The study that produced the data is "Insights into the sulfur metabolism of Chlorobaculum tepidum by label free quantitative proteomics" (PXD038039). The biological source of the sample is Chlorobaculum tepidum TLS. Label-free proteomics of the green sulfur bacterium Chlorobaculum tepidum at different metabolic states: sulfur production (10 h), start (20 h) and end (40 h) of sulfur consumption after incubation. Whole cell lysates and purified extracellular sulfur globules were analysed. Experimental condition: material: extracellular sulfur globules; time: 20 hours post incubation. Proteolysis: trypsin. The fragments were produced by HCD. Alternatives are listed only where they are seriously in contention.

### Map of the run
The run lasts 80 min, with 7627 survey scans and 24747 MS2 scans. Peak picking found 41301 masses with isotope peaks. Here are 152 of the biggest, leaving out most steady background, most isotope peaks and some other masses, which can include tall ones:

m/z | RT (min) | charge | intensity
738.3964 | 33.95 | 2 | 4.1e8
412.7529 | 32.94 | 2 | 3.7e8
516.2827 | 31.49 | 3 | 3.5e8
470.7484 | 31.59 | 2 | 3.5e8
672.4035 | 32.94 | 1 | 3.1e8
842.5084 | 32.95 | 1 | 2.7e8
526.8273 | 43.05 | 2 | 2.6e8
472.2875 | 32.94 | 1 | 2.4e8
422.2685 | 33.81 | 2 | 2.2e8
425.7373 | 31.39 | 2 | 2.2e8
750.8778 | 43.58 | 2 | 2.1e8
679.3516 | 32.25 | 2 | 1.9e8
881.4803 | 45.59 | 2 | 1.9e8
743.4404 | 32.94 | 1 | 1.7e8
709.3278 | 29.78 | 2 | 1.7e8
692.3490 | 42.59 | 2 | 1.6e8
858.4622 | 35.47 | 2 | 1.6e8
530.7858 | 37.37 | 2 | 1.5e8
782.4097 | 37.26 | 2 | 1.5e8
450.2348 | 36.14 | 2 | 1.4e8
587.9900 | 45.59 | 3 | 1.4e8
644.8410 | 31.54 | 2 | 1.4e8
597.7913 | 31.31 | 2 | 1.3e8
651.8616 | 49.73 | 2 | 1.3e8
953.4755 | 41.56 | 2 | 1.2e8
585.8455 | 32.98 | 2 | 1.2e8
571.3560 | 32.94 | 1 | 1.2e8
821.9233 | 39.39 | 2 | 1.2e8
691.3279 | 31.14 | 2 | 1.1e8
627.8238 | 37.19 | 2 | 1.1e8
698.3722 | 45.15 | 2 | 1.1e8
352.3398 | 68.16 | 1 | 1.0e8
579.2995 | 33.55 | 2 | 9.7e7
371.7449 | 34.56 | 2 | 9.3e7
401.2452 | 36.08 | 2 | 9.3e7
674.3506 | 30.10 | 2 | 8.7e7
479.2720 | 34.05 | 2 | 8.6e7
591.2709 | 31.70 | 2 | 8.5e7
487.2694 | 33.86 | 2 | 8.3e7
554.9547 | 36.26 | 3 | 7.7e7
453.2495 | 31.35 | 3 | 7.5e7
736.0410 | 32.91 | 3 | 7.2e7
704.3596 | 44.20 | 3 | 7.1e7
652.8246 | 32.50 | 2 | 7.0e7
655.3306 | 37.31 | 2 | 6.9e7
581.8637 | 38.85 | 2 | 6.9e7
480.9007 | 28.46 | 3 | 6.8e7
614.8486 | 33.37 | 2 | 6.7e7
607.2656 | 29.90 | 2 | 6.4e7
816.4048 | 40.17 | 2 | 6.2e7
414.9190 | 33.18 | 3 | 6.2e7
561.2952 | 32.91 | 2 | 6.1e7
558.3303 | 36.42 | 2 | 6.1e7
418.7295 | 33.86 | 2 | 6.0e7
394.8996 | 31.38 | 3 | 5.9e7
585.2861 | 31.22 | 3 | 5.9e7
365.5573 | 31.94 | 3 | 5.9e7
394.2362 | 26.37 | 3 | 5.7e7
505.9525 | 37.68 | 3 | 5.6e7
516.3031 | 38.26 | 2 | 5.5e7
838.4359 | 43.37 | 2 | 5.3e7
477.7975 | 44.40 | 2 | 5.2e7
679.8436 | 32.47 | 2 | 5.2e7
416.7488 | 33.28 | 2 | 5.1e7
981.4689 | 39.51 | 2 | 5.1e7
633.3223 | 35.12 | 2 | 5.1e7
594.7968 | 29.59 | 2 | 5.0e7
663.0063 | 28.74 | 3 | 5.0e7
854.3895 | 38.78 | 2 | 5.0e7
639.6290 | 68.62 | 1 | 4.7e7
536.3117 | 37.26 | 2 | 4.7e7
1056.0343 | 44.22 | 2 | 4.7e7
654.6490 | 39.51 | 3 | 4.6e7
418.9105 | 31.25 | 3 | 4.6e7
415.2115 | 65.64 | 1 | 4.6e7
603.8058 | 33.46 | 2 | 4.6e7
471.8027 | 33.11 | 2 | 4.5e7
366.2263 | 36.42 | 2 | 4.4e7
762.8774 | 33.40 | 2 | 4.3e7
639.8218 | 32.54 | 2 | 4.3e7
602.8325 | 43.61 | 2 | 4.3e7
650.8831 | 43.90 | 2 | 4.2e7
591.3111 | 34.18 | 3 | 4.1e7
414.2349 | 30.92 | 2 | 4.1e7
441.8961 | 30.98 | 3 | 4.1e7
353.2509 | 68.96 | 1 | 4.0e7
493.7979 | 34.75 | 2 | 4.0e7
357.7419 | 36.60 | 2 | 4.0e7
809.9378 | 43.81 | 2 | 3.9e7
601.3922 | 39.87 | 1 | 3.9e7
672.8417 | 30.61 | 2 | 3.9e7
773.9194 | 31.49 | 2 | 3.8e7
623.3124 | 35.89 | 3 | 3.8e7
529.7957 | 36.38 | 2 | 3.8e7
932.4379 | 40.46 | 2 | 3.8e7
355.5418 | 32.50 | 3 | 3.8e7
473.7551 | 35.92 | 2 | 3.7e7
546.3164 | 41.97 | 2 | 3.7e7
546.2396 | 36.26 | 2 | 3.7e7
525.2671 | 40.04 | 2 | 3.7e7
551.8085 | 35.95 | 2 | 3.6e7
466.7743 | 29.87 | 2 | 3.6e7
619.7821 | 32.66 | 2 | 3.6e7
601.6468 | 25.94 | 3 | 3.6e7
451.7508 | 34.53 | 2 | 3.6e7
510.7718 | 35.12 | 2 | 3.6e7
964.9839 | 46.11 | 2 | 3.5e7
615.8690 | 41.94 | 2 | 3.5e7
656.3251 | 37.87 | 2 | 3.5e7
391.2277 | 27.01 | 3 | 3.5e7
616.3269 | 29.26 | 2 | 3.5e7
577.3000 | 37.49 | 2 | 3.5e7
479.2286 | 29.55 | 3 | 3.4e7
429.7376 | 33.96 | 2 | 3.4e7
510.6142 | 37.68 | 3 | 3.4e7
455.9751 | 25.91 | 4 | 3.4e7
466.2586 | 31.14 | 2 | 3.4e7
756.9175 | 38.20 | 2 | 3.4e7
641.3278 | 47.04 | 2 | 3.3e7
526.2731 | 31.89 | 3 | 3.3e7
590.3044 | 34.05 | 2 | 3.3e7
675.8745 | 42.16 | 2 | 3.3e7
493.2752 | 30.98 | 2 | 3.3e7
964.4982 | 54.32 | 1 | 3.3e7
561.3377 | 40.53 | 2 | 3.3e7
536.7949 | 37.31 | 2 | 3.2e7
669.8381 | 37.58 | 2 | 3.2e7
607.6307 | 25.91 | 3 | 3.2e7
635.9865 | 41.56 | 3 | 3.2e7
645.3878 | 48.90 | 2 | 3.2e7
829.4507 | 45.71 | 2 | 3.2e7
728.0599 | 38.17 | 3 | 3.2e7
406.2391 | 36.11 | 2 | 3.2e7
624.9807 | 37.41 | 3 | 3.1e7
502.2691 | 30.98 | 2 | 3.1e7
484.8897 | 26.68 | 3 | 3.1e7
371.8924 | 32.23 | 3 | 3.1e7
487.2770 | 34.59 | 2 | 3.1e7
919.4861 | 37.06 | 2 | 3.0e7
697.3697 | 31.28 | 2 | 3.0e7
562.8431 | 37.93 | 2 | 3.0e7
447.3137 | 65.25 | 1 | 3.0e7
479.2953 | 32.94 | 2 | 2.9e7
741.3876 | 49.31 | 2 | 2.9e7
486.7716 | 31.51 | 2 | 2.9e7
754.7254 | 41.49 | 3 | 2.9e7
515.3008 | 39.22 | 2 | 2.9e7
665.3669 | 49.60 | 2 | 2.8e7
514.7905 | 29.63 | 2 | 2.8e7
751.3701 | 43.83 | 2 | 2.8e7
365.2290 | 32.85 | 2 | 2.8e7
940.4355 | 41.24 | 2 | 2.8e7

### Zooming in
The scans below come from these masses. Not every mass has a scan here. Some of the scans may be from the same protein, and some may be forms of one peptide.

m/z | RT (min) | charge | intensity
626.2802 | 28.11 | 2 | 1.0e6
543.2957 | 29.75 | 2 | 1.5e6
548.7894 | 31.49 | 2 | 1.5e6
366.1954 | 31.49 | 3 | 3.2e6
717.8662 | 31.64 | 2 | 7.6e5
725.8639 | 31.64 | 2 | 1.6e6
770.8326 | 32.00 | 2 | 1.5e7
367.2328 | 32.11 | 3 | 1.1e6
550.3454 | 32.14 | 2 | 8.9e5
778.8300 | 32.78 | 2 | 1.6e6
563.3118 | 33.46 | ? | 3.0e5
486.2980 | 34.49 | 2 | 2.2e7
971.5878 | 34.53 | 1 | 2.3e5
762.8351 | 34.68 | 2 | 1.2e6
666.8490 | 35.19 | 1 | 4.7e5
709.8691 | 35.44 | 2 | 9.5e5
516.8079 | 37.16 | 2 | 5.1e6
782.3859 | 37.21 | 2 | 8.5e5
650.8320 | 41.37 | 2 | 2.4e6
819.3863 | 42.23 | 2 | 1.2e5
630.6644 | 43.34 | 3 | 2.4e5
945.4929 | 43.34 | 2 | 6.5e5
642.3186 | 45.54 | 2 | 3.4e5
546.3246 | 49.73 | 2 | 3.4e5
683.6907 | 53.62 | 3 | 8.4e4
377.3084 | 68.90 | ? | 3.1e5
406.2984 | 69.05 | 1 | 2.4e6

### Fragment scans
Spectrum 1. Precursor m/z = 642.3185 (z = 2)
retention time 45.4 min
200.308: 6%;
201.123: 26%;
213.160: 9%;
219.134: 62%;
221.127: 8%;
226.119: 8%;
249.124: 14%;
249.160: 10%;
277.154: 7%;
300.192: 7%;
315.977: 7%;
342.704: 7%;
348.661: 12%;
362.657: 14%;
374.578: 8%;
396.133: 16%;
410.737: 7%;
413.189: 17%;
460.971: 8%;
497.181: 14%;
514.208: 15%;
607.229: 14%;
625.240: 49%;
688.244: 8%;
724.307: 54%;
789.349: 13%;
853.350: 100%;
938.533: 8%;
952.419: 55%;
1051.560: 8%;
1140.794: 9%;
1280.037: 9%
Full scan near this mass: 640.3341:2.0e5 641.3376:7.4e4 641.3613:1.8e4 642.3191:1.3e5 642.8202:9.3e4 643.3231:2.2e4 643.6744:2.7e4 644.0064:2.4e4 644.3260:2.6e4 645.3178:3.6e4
Ions assigned: 853.350 = b7 | 219.134 = y2 | 952.419 = b8 | 724.307 = b6 | 625.240 = b5 | 201.123 = y2-H2O | 396.133 = b3 | 514.208 = internal-HM[+15.9949]TQ | 497.181 = b4 | 607.229 = b5-H2O | 362.657 = b6^2+ | 789.349 = b7-CH4SO | 213.160 = internal-VL | 300.192 = internal-VLS
Possible identities:
- [-17.0265]-QHM[+15.9949]TQVEVLSL, 99%
From: Large ribosomal subunit protein bL21 (rplU, Q8KCB8)

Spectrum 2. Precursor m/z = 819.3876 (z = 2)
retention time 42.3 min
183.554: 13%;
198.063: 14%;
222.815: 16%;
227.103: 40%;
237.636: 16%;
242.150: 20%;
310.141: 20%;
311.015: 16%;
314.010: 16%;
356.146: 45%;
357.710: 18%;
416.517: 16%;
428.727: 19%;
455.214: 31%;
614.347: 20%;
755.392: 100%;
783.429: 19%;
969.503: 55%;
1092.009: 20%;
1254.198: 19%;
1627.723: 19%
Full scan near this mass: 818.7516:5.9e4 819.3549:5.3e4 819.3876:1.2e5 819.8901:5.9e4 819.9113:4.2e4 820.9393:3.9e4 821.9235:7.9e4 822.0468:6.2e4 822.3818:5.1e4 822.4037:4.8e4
Ions assigned: -
Possible identities: unknown

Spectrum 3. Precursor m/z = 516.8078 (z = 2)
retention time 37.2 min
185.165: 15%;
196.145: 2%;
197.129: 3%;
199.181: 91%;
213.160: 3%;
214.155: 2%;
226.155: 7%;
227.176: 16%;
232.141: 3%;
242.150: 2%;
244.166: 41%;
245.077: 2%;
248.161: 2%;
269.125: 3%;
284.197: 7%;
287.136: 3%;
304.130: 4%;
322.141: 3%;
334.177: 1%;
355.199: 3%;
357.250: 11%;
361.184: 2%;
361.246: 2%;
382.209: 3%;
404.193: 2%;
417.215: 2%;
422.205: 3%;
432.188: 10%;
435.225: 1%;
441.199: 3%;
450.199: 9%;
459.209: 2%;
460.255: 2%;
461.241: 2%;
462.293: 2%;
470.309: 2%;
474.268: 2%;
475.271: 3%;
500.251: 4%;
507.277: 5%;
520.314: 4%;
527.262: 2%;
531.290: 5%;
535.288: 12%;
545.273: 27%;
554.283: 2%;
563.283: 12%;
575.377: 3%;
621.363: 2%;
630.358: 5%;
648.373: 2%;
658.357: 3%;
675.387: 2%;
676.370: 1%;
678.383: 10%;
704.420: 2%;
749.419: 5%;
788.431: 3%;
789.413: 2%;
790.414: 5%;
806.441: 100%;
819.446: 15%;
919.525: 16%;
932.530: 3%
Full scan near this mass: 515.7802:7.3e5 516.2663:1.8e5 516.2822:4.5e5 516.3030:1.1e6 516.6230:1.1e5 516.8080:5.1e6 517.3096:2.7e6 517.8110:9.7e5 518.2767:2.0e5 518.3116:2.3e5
Ions assigned: 806.441 = y8 | 199.181 = a2 | 244.166 = y2 | 227.176 = b2 | 919.525 = y9 | 357.250 = y3 | 678.383 = y6 | 226.155 = y2-H2O | 284.197 = b3 | 749.419 = y7 | 304.130 = internal-GTY-H2O | 520.314 = y4 | 287.136 = internal-GAGT | 788.431 = y8-H2O | 322.141 = internal-GTY | 658.357 = b7-H2O | 648.373 = a7 | 621.363 = y5 | 789.413 = y8-NH3 | 242.150 = internal-IGA | 676.370 = b7 | 435.225 = internal-GTYL
Possible identities:
- IIGAGTYLPK, 99%
From: Light-independent protochlorophyllide reductase subunit B (bchB, Q9F715)

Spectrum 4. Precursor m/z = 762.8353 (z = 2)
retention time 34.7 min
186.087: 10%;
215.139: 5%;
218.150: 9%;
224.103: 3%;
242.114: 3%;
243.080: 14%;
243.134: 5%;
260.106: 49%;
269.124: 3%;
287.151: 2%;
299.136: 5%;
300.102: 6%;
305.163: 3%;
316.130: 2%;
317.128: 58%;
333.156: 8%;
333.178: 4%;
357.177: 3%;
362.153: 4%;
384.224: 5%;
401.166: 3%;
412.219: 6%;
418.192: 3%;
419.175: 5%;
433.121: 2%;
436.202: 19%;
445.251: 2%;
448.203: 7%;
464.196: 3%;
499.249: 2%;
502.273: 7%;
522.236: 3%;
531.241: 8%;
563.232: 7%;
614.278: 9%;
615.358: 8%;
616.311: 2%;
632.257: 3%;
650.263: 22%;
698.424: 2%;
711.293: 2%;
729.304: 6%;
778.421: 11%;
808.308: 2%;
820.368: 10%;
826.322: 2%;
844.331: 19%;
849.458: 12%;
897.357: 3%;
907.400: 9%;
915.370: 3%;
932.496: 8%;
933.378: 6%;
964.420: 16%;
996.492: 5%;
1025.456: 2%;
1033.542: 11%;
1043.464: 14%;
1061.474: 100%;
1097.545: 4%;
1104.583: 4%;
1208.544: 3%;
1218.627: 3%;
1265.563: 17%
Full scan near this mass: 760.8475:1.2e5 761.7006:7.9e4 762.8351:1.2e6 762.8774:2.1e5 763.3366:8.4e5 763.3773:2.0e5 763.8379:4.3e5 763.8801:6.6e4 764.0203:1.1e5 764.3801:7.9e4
Ions assigned: 1061.474 = y11 | 317.128 = b3 | 260.106 = b2 | 650.263 = y6 | 436.202 = a4 | 1265.563 = y13 | 964.420 = y10 | 1043.464 = y11-H2O | 243.080 = b2-NH3 | 186.087 = internal-QG | 820.368 = y8 | 218.150 = y2 | 907.400 = y9 | 333.156 = internal-QGF | 531.241 = y11^2+ | 563.232 = y5 | 448.203 = y4 | 300.102 = b3-NH3 | 412.219 = internal-PGSGI | 299.136 = internal-PGSG | 333.178 = y3 | 522.236 = y11-H2O^2+ | 632.257 = y6-H2O | 464.196 = b4 | 224.103 = internal-PGS-H2O | 242.114 = internal-PGS | 1208.544 = y12 | 433.121 = internal-SDDD | 499.249 = internal-PGSGIS
Possible identities:
- MQGFPGSGISDDDAK, 99%
From: Cytochrome c (pscC, O07091)
Apparently also in the isolation window: LENATM[+15.9949]AYLGQAAR (2+, m/z 762.88): 243.134 = b2 | 357.177 = b3 | 445.251 = y4 | 502.273 = y5 | 615.358 = y6 | 778.421 = y7 | 849.458 = y8 | 996.492 = y9 | 1097.545 = y10

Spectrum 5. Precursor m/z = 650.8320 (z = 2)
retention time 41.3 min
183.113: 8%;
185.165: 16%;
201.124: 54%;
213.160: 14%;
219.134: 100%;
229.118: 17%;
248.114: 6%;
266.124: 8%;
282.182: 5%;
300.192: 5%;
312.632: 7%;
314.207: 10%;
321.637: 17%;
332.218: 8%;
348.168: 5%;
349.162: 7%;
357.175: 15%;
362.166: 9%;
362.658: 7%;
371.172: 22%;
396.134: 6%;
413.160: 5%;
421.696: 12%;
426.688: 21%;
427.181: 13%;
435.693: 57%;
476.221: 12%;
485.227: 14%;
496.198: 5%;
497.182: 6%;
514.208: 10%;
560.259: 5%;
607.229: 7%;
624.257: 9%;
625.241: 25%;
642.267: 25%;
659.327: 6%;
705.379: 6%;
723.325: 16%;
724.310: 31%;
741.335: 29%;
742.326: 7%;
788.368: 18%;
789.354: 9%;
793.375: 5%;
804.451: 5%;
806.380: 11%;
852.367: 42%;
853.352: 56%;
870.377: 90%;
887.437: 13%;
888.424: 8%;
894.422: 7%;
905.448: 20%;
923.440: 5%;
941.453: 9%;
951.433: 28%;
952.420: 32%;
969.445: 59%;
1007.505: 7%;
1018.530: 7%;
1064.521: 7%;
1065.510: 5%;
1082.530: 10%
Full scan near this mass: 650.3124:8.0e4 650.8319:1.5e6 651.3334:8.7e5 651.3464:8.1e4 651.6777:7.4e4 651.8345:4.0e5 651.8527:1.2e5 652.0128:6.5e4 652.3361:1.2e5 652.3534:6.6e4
Compared with scan 1, the neutral mass is about 17.03 Da heavier. Recurring here: that scan's y2. Moved by the same mass, divided by the ion's charge: scan 1's b3 to 413.160, b4 to 514.208, b5 to 642.267, b6 to 741.335, b6^2+ to 371.172.
Ions assigned: 219.134 = y2 | 870.377 = b7 | 969.445 = b8 | 435.693 = b7^2+ | 853.352 = b7-NH3 | 201.124 = y2-H2O | 852.367 = b7-H2O | 952.420 = b8-NH3 | 724.310 = b6-NH3 | 741.335 = b6 | 951.433 = b8-H2O | 642.267 = b5 | 625.241 = b5-NH3 | 371.172 = b6^2+ | 426.688 = b7-H2O^2+ | 905.448 = b8-CH4SO | 321.637 = b5^2+ | 229.118 = internal-VE | 185.165 = internal-VL-CO | 723.325 = b6-H2O | 357.175 = internal-QVE | 485.227 = b8^2+ | 213.160 = internal-VL | 427.181 = b7-NH3^2+ | 476.221 = b8-H2O^2+ | 806.380 = b7-CH4SO | 514.208 = b4 | 1082.530 = b9 | 314.207 = y3-H2O | 362.166 = b6-H2O^2+ | 624.257 = b5-H2O | 941.453 = a8 | 266.124 = b2 | 332.218 = y3 | 349.162 = b3-CH4SO | 362.658 = b6-NH3^2+ | 1064.521 = b9-H2O | 1018.530 = b9-CH4SO | 312.632 = b5-H2O^2+ | 248.114 = b2-H2O | 396.134 = b3-NH3 | 497.182 = b4-NH3 | 413.160 = b3 | 496.198 = b4-H2O | 1065.510 = b9-NH3 | 282.182 = internal-VLS-H2O | 300.192 = internal-VLS
Possible identities:
- QHM[+15.9949]TQVEVLSL, 99%
From: Large ribosomal subunit protein bL21 (rplU, Q8KCB8)

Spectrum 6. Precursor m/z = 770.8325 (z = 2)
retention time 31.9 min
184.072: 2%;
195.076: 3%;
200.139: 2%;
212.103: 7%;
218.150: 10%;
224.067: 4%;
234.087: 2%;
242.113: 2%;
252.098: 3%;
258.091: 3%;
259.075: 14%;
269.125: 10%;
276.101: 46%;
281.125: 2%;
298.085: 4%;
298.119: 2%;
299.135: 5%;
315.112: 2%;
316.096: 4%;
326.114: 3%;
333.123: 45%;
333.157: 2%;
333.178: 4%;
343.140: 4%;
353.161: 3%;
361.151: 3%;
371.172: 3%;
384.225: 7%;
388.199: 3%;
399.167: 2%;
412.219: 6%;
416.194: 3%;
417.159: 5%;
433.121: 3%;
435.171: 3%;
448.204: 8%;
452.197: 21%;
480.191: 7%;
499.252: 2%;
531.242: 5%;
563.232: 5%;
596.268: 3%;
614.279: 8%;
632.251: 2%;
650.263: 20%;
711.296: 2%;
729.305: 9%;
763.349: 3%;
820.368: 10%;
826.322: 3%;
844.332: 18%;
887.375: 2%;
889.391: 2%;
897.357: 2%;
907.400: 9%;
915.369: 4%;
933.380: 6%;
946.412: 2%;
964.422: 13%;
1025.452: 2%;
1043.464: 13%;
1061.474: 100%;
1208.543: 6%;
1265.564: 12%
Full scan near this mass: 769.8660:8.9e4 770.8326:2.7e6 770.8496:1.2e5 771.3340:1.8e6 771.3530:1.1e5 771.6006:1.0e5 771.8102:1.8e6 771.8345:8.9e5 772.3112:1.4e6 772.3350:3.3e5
Against scan 4, this peptide measures about 15.99 Da heavier. Recurring here: scan 4's y6, y8, y9, y10, y11, y11^2+, y12 and y13. Shifted by that mass: that scan's b2 to 276.101, b3 to 333.123, b4 to 480.191.
Ions assigned: 1061.474 = y11 | 276.101 = b2 | 333.123 = b3 | 452.197 = a4 | 650.263 = y6 | 259.075 = b2-NH3 | 964.422 = y10 | 1043.464 = y11-H2O | 1265.564 = y13 | 218.150 = y2 | 820.368 = y8 | 269.125 = b3-CH4SO | 907.400 = y9 | 448.204 = y4 | 480.191 = b4 | 212.103 = b2-CH4SO | 1208.543 = y12 | 412.219 = internal-PGSGI | 531.242 = y11^2+ | 563.232 = y5 | 299.135 = internal-PGSG | 316.096 = b3-NH3 | 333.178 = y3 | 258.091 = b2-H2O | 416.194 = b4-CH4SO | 433.121 = internal-SDDD | 763.349 = y7 | 596.268 = y12-NH3^2+ | 315.112 = b3-H2O | 889.391 = y9-H2O | 946.412 = y10-H2O | 242.113 = internal-PGS | 499.252 = internal-PGSGIS | 632.251 = y6-H2O | 200.139 = y2-H2O | 333.157 = internal-QGF
Possible identities:
- M[+15.9949]QGFPGSGISDDDAK, 99%
From: Cytochrome c (pscC, O07091)

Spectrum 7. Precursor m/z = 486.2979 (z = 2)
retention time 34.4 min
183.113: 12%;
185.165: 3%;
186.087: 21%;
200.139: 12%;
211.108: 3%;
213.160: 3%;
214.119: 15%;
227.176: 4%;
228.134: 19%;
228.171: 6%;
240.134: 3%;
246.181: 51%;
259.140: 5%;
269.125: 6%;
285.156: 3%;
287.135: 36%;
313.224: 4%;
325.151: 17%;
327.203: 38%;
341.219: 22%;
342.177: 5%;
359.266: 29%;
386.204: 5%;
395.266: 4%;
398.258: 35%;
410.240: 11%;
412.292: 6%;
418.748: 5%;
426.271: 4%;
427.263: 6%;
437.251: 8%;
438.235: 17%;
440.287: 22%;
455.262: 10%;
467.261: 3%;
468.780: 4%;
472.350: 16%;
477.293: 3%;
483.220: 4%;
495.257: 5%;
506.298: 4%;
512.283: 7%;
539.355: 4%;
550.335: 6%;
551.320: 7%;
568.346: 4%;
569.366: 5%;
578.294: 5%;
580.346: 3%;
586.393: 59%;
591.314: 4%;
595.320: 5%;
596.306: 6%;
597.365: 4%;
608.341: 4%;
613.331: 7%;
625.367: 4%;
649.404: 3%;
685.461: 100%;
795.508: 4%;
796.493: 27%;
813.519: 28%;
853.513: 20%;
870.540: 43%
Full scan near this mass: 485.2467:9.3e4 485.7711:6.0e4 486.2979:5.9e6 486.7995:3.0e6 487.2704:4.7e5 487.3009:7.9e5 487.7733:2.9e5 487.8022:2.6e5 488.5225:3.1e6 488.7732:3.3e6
Ions assigned: 685.461 = y6 | 586.393 = y5 | 246.181 = y2 | 870.540 = y8 | 327.203 = internal-VNL | 287.135 = b3 | 359.266 = y3 | 813.519 = y7 | 796.493 = y7-NH3 | 440.287 = internal-VNLI | 341.219 = internal-NLI | 186.087 = internal-GQ | 853.513 = y8-NH3 | 228.134 = internal-QV | 472.350 = y4 | 214.119 = internal-VN | 200.139 = internal-QV-CO | 455.262 = internal-QVNL | 613.331 = b6 | 228.171 = y2-H2O | 269.125 = b3-H2O | 427.263 = y8-NH3^2+ | 596.306 = b6-NH3 | 569.366 = y5-NH3 | 342.177 = internal-QVN | 259.140 = a3 | 595.320 = b6-H2O | 386.204 = b4 | 483.220 = b5-NH3 | 227.176 = internal-LI | 477.293 = p-H2O^2+ | 285.156 = internal-GQV | 213.160 = internal-IV | 185.165 = internal-IV-CO
Possible identities:
- TGQVNLIVK, 99%
From: Cytochrome c (pscC, O07091)

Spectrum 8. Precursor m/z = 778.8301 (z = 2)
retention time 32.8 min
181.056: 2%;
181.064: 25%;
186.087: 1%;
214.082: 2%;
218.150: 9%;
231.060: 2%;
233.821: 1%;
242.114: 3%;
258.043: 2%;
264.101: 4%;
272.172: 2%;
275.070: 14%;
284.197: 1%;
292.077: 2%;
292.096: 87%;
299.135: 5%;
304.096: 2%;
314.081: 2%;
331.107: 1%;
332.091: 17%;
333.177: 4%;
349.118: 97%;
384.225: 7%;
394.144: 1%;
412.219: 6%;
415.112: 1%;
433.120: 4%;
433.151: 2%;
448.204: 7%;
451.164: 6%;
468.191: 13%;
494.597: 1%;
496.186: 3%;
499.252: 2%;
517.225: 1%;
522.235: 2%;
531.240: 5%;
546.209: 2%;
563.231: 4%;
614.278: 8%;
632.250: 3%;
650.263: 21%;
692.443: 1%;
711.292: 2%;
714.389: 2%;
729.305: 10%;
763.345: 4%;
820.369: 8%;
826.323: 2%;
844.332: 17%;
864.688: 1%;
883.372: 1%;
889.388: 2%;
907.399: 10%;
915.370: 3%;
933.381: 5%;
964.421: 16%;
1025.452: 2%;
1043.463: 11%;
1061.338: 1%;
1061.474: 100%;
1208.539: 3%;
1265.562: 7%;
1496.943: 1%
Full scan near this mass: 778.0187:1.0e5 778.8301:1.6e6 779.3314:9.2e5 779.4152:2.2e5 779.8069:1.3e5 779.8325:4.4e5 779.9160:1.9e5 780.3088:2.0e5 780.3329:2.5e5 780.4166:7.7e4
Against scan 4, this peptide measures about 31.99 Da heavier. Shared peaks include scan 4's y4, y5, y8, y10, y11, y11^2+, y12 and y13. Moved by the same mass: scan 4's b2 to 292.096, b3 to 349.118, b4 to 496.186.
Ions assigned: 1061.474 = y11 | 349.118 = b3 | 292.096 = b2 | 650.263 = b6 | 332.091 = b3-NH3 | 964.421 = y10 | 275.070 = b2-NH3 | 468.191 = a4 | 1043.463 = y11-H2O | 907.399 = b9 | 218.150 = y2 | 820.369 = y8 | 448.204 = y4 | 1265.562 = y13 | 412.219 = internal-PGSGI | 531.240 = y11^2+ | 299.135 = internal-PGSG | 264.101 = a2 | 333.177 = y3 | 563.231 = y5 | 433.120 = internal-SDDD | 763.345 = y7 | 1208.539 = y12 | 496.186 = b4 | 242.114 = internal-PGS | 632.250 = b6-H2O | 522.235 = y11-H2O^2+ | 889.388 = b9-H2O | 546.209 = y5-NH3 | 231.060 = internal-DD | 499.252 = internal-PGSGIS | 331.107 = b3-H2O | 186.087 = internal-QG
Possible identities:
- M[+31.9898]QGFPGSGISDDDAK, 85%
- other, 15%
From: Cytochrome c (pscC, O07091)

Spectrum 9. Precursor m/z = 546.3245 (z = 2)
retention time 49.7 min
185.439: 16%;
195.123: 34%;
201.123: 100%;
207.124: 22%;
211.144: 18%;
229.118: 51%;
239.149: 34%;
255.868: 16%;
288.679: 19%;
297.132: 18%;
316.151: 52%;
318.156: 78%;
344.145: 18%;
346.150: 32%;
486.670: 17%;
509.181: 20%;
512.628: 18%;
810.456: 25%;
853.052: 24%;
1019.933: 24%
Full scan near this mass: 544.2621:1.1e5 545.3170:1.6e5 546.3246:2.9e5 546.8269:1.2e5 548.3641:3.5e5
Ions assigned: -
Possible identities: unidentified

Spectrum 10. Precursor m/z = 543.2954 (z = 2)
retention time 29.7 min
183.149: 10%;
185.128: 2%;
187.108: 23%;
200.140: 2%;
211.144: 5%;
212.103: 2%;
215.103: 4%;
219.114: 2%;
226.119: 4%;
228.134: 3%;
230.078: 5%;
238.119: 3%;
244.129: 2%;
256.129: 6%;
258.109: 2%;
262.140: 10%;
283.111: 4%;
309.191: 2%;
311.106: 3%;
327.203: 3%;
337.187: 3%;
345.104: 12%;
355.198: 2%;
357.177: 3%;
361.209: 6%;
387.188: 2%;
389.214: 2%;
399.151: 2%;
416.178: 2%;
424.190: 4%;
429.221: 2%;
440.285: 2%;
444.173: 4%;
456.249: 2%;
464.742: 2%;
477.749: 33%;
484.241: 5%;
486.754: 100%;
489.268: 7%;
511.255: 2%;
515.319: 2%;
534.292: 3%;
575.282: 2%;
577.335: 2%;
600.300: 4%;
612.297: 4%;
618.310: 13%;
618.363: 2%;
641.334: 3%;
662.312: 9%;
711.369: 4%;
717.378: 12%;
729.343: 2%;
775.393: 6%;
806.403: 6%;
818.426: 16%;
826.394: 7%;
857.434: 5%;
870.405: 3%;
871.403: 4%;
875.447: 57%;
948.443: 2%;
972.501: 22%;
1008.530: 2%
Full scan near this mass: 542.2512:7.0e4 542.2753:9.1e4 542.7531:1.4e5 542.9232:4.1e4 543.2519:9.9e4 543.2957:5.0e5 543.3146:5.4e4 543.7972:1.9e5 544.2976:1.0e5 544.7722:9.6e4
Ions assigned: 486.754 = y9^2+ | 875.447 = y8 | 477.749 = y9-H2O^2+ | 187.108 = internal-VD-CO | 972.501 = y9 | 818.426 = y7 | 618.310 = y5 | 717.378 = y6 | 262.140 = y2 | 183.149 = a2 | 489.268 = y4 | 256.129 = internal-PGT | 361.209 = y3 | 211.144 = b2 | 857.434 = y8-H2O | 484.241 = internal-PGTVE | 600.300 = y5-H2O | 215.103 = internal-VD | 612.297 = internal-PGTVEQ | 534.292 = p-H2O^2+ | 357.177 = internal-VEQ | 228.134 = internal-QV | 238.119 = internal-PGT-H2O | 355.198 = internal-PGTV | 200.140 = internal-QV-CO | 258.109 = internal-EQ | 244.129 = y2-H2O | 429.221 = y8-H2O^2+ | 456.249 = internal-VEQV | 387.188 = internal-GTVE
Possible identities:
- LPGTVEQVDK, 99%
From: Light-independent protochlorophyllide reductase subunit B (bchB, Q9F715)
Apparently also in the isolation window: M[+15.9949]YLSGEVDR (2+, m/z 543.25): 311.106 = b2 | 389.214 = y3 | 424.190 = b3 | 575.282 = y5 | 662.312 = y6 | 775.393 = y7

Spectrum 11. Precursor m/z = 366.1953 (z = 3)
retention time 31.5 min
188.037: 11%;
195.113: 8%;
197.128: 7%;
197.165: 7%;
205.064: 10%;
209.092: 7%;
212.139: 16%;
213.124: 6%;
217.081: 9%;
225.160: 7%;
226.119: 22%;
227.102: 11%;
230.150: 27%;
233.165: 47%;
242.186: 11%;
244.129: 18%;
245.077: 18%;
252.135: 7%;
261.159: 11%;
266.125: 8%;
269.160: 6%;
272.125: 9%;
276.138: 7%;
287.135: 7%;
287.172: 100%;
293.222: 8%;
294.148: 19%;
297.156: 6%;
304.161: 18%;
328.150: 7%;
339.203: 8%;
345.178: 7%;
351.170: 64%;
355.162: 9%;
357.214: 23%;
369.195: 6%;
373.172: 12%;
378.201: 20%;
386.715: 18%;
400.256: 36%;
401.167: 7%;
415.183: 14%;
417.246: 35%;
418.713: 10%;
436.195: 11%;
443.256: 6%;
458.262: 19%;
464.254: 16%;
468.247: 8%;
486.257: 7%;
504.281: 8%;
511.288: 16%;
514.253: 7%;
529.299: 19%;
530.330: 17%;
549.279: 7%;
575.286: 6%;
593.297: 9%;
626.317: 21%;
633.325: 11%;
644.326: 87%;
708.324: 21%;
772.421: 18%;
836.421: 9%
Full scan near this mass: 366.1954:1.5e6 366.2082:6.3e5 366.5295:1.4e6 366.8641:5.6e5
Ions assigned: 287.172 = y3-CH4SO | 644.326 = y6-CH4SO | 351.170 = y3 | 233.165 = a2 | 400.256 = y4-CH4SO | 230.150 = y2-CH4SO | 357.214 = internal-LKD | 708.324 = y6 | 529.299 = y5-CH4SO | 294.148 = y2 | 772.421 = y7-CH4SO | 386.715 = y7-CH4SO^2+ | 244.129 = b4-NH3^2+ | 464.254 = y4 | 415.183 = internal-DELG | 373.172 = internal-KDE | 633.325 = b5 | 261.159 = b2 | 418.713 = y7^2+ | 593.297 = y5 | 836.421 = y7 | 355.162 = internal-KDE-H2O | 504.281 = b4 | 486.257 = internal-LKDE | 276.138 = y2-H2O | 575.286 = y5-H2O
Possible identities:
- FLKDELGM[+15.9949]K, 99%
From: Light-independent protochlorophyllide reductase subunit B (bchB, Q9F715)

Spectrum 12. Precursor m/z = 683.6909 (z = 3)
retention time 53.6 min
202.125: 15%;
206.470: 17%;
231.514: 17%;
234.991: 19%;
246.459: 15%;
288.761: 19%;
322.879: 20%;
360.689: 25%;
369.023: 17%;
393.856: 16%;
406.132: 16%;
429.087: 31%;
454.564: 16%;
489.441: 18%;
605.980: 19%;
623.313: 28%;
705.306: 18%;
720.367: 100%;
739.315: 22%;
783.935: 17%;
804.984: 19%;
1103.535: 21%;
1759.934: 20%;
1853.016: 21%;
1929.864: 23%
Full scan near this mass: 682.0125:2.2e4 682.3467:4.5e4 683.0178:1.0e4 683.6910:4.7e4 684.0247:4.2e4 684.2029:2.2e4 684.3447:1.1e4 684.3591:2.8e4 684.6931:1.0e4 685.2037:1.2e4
Ions assigned: 720.367 = y8 | 623.313 = y7 | 360.689 = y8^2+ | 1103.535 = b10 | 705.306 = b6
Possible identities:
- DIDTM[+15.9949]ILDGLIIPGGYGAAK, 60%
- other, 40%
From: Es1 family protein (CT1680, Q8KBV2), if the peptide is right

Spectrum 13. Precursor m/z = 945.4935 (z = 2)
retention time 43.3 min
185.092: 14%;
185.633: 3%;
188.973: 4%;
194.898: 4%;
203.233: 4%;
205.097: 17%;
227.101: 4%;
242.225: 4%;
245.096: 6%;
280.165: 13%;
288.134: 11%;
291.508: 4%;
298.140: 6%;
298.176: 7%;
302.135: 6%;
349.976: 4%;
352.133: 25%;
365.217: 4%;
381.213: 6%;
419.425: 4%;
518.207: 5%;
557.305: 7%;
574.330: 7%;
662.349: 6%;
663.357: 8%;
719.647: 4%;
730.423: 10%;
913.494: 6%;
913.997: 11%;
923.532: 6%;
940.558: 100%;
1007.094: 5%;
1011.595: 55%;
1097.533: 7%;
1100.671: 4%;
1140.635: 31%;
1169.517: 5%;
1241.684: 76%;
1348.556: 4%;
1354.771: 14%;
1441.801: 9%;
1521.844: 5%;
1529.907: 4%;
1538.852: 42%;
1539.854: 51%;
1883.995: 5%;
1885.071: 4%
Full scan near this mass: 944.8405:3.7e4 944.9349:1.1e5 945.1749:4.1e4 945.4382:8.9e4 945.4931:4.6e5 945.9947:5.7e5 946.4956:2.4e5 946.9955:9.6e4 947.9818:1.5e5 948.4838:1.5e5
Ions assigned: 940.558 = y9 | 1241.684 = y12 | 1011.595 = y10 | 1539.854 = y15 13C | 1538.852 = y15 | 1140.635 = y11 | 352.133 = b3 | 205.097 = b2 | 185.092 = internal-PS | 1354.771 = y13 | 280.165 = internal-PSI-H2O | 288.134 = b3-CH4SO | 913.997 = p-CH4SO^2+ 13C | 730.423 = y7 | 1441.801 = y14 | 574.330 = y5 | 557.305 = y5-NH3 | 298.176 = internal-PSI | 923.532 = y9-NH3 | 913.494 = p-CH4SO^2+ | 298.140 = internal-EAP | 302.135 = internal-TEA | 245.096 = internal-M[+15.9949]P | 518.207 = b5-H2O
Possible identities:
- FGM[+15.9949]PSITEAPLGVNATLR, 99%
From: Light-independent protochlorophyllide reductase subunit B (bchB, Q9F715)

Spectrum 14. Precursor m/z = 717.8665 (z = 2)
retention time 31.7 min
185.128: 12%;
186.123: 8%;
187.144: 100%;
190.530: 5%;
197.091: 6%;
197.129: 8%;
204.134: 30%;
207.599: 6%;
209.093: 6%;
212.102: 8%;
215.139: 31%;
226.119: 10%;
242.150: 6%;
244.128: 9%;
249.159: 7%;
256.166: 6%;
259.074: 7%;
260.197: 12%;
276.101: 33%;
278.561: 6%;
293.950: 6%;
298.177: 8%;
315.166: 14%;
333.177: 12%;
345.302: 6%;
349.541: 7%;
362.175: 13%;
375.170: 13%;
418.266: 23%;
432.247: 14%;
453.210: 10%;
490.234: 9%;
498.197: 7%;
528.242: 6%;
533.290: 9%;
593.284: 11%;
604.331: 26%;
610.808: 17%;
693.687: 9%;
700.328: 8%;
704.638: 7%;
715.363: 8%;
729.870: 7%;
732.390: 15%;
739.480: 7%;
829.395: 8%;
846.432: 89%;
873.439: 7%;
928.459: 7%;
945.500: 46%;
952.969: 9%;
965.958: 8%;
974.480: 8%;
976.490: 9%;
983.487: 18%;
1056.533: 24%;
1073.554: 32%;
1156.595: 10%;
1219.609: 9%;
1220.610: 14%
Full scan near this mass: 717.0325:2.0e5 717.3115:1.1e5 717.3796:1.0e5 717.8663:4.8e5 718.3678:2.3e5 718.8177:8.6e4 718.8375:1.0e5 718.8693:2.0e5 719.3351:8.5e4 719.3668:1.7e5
Ions assigned: 187.144 = a2 | 846.432 = y8 | 945.500 = y9 | 276.101 = internal-M[+15.9949]Q | 1073.554 = y10 | 215.139 = b2 | 604.331 = y6 | 1056.533 = y10-NH3 | 418.266 = y4 | 732.390 = y7 | 375.170 = internal-M[+15.9949]QV | 362.175 = b3 | 185.128 = internal-AL | 260.197 = y2 | 1156.595 = y11-CH4SO | 533.290 = y5 | 490.234 = b4 | 197.129 = b2-H2O | 298.177 = b3-CH4SO | 715.363 = y7-NH3
Possible identities:
- TLM[+15.9949]QVNQADSALK, 99%
From: Large ribosomal subunit protein bL21 (rplU, Q8KCB8)

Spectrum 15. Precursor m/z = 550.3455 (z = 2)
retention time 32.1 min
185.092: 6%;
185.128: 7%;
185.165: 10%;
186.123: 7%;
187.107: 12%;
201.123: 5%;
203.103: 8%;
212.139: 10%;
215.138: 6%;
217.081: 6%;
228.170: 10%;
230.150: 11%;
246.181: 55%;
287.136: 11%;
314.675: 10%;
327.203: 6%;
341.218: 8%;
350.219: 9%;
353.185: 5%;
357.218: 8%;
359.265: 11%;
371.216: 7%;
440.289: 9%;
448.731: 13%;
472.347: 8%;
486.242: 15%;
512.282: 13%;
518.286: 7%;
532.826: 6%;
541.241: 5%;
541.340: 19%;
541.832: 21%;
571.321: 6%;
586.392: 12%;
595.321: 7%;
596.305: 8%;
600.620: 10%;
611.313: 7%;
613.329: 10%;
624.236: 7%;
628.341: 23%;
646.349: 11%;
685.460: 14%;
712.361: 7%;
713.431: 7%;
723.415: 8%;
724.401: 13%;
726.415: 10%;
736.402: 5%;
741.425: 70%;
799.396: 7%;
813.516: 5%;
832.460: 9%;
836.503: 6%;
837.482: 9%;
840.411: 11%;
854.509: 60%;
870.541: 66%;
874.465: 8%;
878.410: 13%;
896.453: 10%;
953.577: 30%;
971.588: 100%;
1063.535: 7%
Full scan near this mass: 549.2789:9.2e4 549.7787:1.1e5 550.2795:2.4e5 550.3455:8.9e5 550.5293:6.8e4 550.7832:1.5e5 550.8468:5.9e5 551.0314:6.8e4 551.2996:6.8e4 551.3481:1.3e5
Relative to scan 7, the neutral mass is about 128.10 Da heavier. The peaks in common include scan 7's y2, y3, y4, y5, y6, y7 and y8. Shifted by that mass: that scan's b6 to 741.425 (b7 here).
Ions assigned: 971.588 = y9 | 741.425 = b7 | 870.541 = y8 | 854.509 = b8 | 246.181 = y2 | 953.577 = b9 | 628.341 = b6 | 541.832 = p-NH3^2+ | 541.340 = p-H2O^2+ | 685.460 = y6 | 724.401 = b7-NH3 | 586.392 = y5 | 359.265 = y3 | 230.150 = b2 | 287.136 = internal-TGQ | 212.139 = b2-H2O | 314.675 = b6^2+ | 228.170 = y2-H2O | 440.289 = internal-VNLI | 837.482 = b8-NH3 | 341.218 = internal-NLI | 723.415 = b7-H2O | 472.347 = y4 | 713.431 = a7 | 371.216 = b7^2+ | 611.313 = b6-NH3 | 327.203 = internal-VNL | 836.503 = b8-H2O | 813.516 = y7
Possible identities:
- KTGQVNLIVK, 99%
From: Cytochrome c (pscC, O07091)

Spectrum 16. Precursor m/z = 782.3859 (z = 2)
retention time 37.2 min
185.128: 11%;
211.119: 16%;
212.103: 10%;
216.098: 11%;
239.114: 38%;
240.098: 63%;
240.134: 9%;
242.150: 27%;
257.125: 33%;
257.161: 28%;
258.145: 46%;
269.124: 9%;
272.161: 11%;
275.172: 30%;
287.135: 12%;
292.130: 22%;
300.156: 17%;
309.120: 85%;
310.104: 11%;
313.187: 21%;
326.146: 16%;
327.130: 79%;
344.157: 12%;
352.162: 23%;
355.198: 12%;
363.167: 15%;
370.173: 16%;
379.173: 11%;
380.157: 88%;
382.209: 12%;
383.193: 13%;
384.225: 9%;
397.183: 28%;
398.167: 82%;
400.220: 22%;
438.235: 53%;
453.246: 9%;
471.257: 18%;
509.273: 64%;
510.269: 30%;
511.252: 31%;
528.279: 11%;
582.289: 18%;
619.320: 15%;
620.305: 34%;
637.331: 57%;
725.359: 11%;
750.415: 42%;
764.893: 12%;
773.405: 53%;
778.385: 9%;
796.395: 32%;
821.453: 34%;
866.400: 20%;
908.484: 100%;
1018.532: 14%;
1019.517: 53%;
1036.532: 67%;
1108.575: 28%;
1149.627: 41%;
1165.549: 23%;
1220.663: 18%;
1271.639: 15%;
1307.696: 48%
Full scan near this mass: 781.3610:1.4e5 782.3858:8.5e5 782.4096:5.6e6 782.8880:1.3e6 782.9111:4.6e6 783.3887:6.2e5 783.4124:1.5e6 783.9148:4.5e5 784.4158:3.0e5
Ions assigned: 1165.549 = y10 | 866.400 = y7 | 300.156 = b3 | 185.128 = b2 | 272.161 = a3
Possible identities:
- LADVEGLYQEEAAR, 90%
From: UPF0251 protein CT1277 (CT1277, Q8KCY0)
Apparently also in the isolation window: QQSALQSAIQAYQK (2+, m/z 782.41): 257.125 = b2 | 275.172 = y2 | 344.157 = b3 | 438.235 = y3 | 509.273 = y4 | 528.279 = b5 | 637.331 = y5 | 750.415 = y6 | 821.453 = y7 | 908.484 = y8 | 1149.627 = y10 | 1220.663 = y11 | 1307.696 = y12

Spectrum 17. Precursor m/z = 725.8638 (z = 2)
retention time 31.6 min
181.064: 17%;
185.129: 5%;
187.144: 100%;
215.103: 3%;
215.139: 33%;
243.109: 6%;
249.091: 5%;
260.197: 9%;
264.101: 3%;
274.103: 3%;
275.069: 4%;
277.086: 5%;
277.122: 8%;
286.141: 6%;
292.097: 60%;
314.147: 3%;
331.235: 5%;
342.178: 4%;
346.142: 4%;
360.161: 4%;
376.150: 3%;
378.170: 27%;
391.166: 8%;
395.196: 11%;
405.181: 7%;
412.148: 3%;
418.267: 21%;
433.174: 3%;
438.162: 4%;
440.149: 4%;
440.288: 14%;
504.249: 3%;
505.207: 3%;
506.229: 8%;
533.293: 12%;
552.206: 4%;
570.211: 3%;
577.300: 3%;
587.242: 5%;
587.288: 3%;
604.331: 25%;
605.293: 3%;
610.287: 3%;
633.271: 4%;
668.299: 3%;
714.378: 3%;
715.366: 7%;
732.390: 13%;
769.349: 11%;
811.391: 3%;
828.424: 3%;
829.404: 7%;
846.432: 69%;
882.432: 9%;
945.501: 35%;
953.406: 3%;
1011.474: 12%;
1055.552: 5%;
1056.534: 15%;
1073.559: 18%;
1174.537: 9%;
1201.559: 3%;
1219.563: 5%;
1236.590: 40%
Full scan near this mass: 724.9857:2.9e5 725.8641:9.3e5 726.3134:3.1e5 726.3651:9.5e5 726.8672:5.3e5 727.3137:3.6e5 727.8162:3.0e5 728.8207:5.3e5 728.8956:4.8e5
Compared with scan 14, this peptide measures about 15.99 Da heavier. Recurring here: that scan's y2, y4, y5, y6, y7, y8, y9 and y10. Shifted by that mass: scan 14's b3 to 378.170, b4 to 506.229.
Ions assigned: 187.144 = a2 | 846.432 = y8 | 292.097 = internal-M[+31.9898]Q | 1236.590 = y11 | 945.501 = y9 | 215.139 = b2 | 378.170 = b3 | 604.331 = y6 | 418.267 = y4 | 1073.559 = y10 | 1056.534 = y10-NH3 | 732.390 = y7 | 533.293 = y5 | 260.197 = y2 | 391.166 = internal-M[+31.9898]QV | 277.122 = internal-LM[+31.9898] | 506.229 = b4 | 715.366 = y7-NH3 | 405.181 = internal-LM[+31.9898]Q | 829.404 = y8-NH3 | 243.109 = internal-NQ | 1219.563 = y11-NH3 | 331.235 = y3 | 185.129 = internal-AL | 1055.552 = y10-H2O | 342.178 = internal-QVN | 360.161 = b3-H2O | 610.287 = y11-NH3^2+ | 264.101 = internal-M[+31.9898]Q-CO | 577.300 = a5 | 828.424 = y8-H2O | 314.147 = internal-NQA | 605.293 = b5 | 505.207 = internal-M[+31.9898]QVN | 504.249 = internal-LM[+31.9898]QV | 274.103 = internal-ADS | 714.378 = y7-H2O | 587.288 = b5-H2O
Possible identities:
- TLM[+31.9898]QVNQADSALK, 90%
From: Large ribosomal subunit protein bL21 (rplU, Q8KCB8)

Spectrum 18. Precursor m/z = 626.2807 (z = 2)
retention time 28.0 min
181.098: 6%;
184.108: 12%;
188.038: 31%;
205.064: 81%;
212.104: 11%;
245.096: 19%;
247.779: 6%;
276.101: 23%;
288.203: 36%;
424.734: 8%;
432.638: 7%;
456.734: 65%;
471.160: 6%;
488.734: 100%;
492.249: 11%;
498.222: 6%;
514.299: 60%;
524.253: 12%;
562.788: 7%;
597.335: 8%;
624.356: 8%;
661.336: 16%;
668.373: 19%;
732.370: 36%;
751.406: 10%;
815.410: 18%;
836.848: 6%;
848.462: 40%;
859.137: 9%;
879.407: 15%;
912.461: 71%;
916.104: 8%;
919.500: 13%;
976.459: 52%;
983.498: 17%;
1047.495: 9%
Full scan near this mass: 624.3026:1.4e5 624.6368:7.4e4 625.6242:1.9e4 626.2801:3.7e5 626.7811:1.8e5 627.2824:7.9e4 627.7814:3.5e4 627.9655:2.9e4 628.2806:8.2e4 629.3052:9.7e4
Ions assigned: 488.734 = y8^2+ | 205.064 = b2 | 514.299 = y4 | 976.459 = y8 | 288.203 = y2 | 276.101 = b3 | 879.407 = y7 | 524.253 = y9^2+ | 212.104 = b3-CH4SO | 1047.495 = y9
Possible identities:
- GM[+15.9949]APMAM[+31.9898]PELR, 50%
- GM[+15.9949]APM[+31.9898]AMPELR, 40%
From: Light-independent protochlorophyllide reductase subunit B (bchB, Q9F715)

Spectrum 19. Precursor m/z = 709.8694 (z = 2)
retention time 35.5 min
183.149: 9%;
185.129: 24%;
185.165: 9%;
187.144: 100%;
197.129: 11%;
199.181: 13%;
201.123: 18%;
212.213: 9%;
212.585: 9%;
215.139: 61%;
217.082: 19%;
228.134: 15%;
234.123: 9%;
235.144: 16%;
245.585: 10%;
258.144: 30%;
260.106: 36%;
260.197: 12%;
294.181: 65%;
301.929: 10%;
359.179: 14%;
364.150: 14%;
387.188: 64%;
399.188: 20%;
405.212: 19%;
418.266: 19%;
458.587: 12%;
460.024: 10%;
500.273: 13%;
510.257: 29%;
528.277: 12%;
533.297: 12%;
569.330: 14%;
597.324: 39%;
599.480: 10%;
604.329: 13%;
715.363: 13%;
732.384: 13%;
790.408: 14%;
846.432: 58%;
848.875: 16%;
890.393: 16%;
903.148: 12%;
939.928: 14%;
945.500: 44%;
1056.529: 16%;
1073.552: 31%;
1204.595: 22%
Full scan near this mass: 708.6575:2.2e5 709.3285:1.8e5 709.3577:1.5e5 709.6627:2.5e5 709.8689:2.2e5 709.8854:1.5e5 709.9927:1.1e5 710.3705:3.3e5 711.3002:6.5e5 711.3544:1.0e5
Compared with scan 14, the neutral mass is about 15.99 Da lighter. The peaks in common include that scan's y2, y4, y5, y6, y7, y8, y9 and y10.
Ions assigned: 187.144 = a2 | 387.188 = internal-DSAL | 215.139 = b2 | 846.432 = y8 | 945.500 = y9 | 260.106 = internal-MQ | 1073.552 = y10 | 185.129 = internal-AL | 1204.595 = y11 | 418.266 = y4 | 1056.529 = y10-NH3 | 228.134 = internal-QV | 732.384 = y7 | 604.329 = y6 | 715.363 = y7-NH3 | 260.197 = y2 | 528.277 = y10-H2O^2+ | 533.297 = y5 | 197.129 = b2-H2O
Possible identities:
- TLMQVNQADSALK, 99%
From: Large ribosomal subunit protein bL21 (rplU, Q8KCB8)

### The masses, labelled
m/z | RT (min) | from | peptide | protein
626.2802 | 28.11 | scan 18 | GM[+15.9949]APMAM[+31.9898]PELR (site uncertain) | bchB
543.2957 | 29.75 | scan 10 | LPGTVEQVDK | bchB
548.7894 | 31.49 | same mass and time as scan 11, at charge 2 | FLKDELGM[+15.9949]K | bchB
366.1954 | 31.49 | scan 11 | FLKDELGM[+15.9949]K | bchB
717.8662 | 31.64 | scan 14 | TLM[+15.9949]QVNQADSALK | rplU
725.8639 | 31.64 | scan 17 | TLM[+31.9898]QVNQADSALK | rplU
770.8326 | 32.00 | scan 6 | M[+15.9949]QGFPGSGISDDDAK | pscC
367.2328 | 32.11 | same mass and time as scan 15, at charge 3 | KTGQVNLIVK | pscC
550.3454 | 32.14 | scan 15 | KTGQVNLIVK | pscC
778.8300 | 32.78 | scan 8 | M[+31.9898]QGFPGSGISDDDAK | pscC
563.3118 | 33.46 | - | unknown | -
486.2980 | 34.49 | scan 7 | TGQVNLIVK | pscC
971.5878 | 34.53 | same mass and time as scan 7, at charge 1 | TGQVNLIVK | pscC
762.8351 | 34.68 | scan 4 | MQGFPGSGISDDDAK | pscC
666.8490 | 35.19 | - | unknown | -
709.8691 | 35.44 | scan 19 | TLMQVNQADSALK | rplU
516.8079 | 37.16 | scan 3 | IIGAGTYLPK | bchB
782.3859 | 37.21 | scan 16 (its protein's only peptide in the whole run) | LADVEGLYQEEAAR | CT1277 (rests on one peptide)
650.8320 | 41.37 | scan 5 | QHM[+15.9949]TQVEVLSL | rplU
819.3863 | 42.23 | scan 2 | unknown | -
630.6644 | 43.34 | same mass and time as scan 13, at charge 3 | FGM[+15.9949]PSITEAPLGVNATLR | bchB
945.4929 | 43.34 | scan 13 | FGM[+15.9949]PSITEAPLGVNATLR | bchB
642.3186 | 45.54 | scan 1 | [-17.0265]-QHM[+15.9949]TQVEVLSL | rplU
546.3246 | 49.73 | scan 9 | unknown | -
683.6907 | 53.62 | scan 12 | DIDTM[+15.9949]ILDGLIIPGGYGAAK (uncertain) | Es1 family protein (Q8KBV2), if the peptide is right
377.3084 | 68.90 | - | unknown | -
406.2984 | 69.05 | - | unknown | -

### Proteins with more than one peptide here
- Scans 1, 5, 14, 17 and 19: 2 peptides of Large ribosomal subunit protein bL21 (rplU, Q8KCB8). These scans cover residues 37-49 and 85-95 of its 95 residues.
- Scans 3, 10, 11, 13 and 18: 5 peptides of Light-independent protochlorophyllide reductase subunit B (bchB, Q9F715). These scans cover residues 72-81, 227-244, 261-271 and 316-334 of its 537 residues.
- Scans 4, 6, 7, 8 and 15: 3 peptides of Cytochrome c (pscC, O07091). These scans cover residues 171-180 and 182-196 of its 206 residues.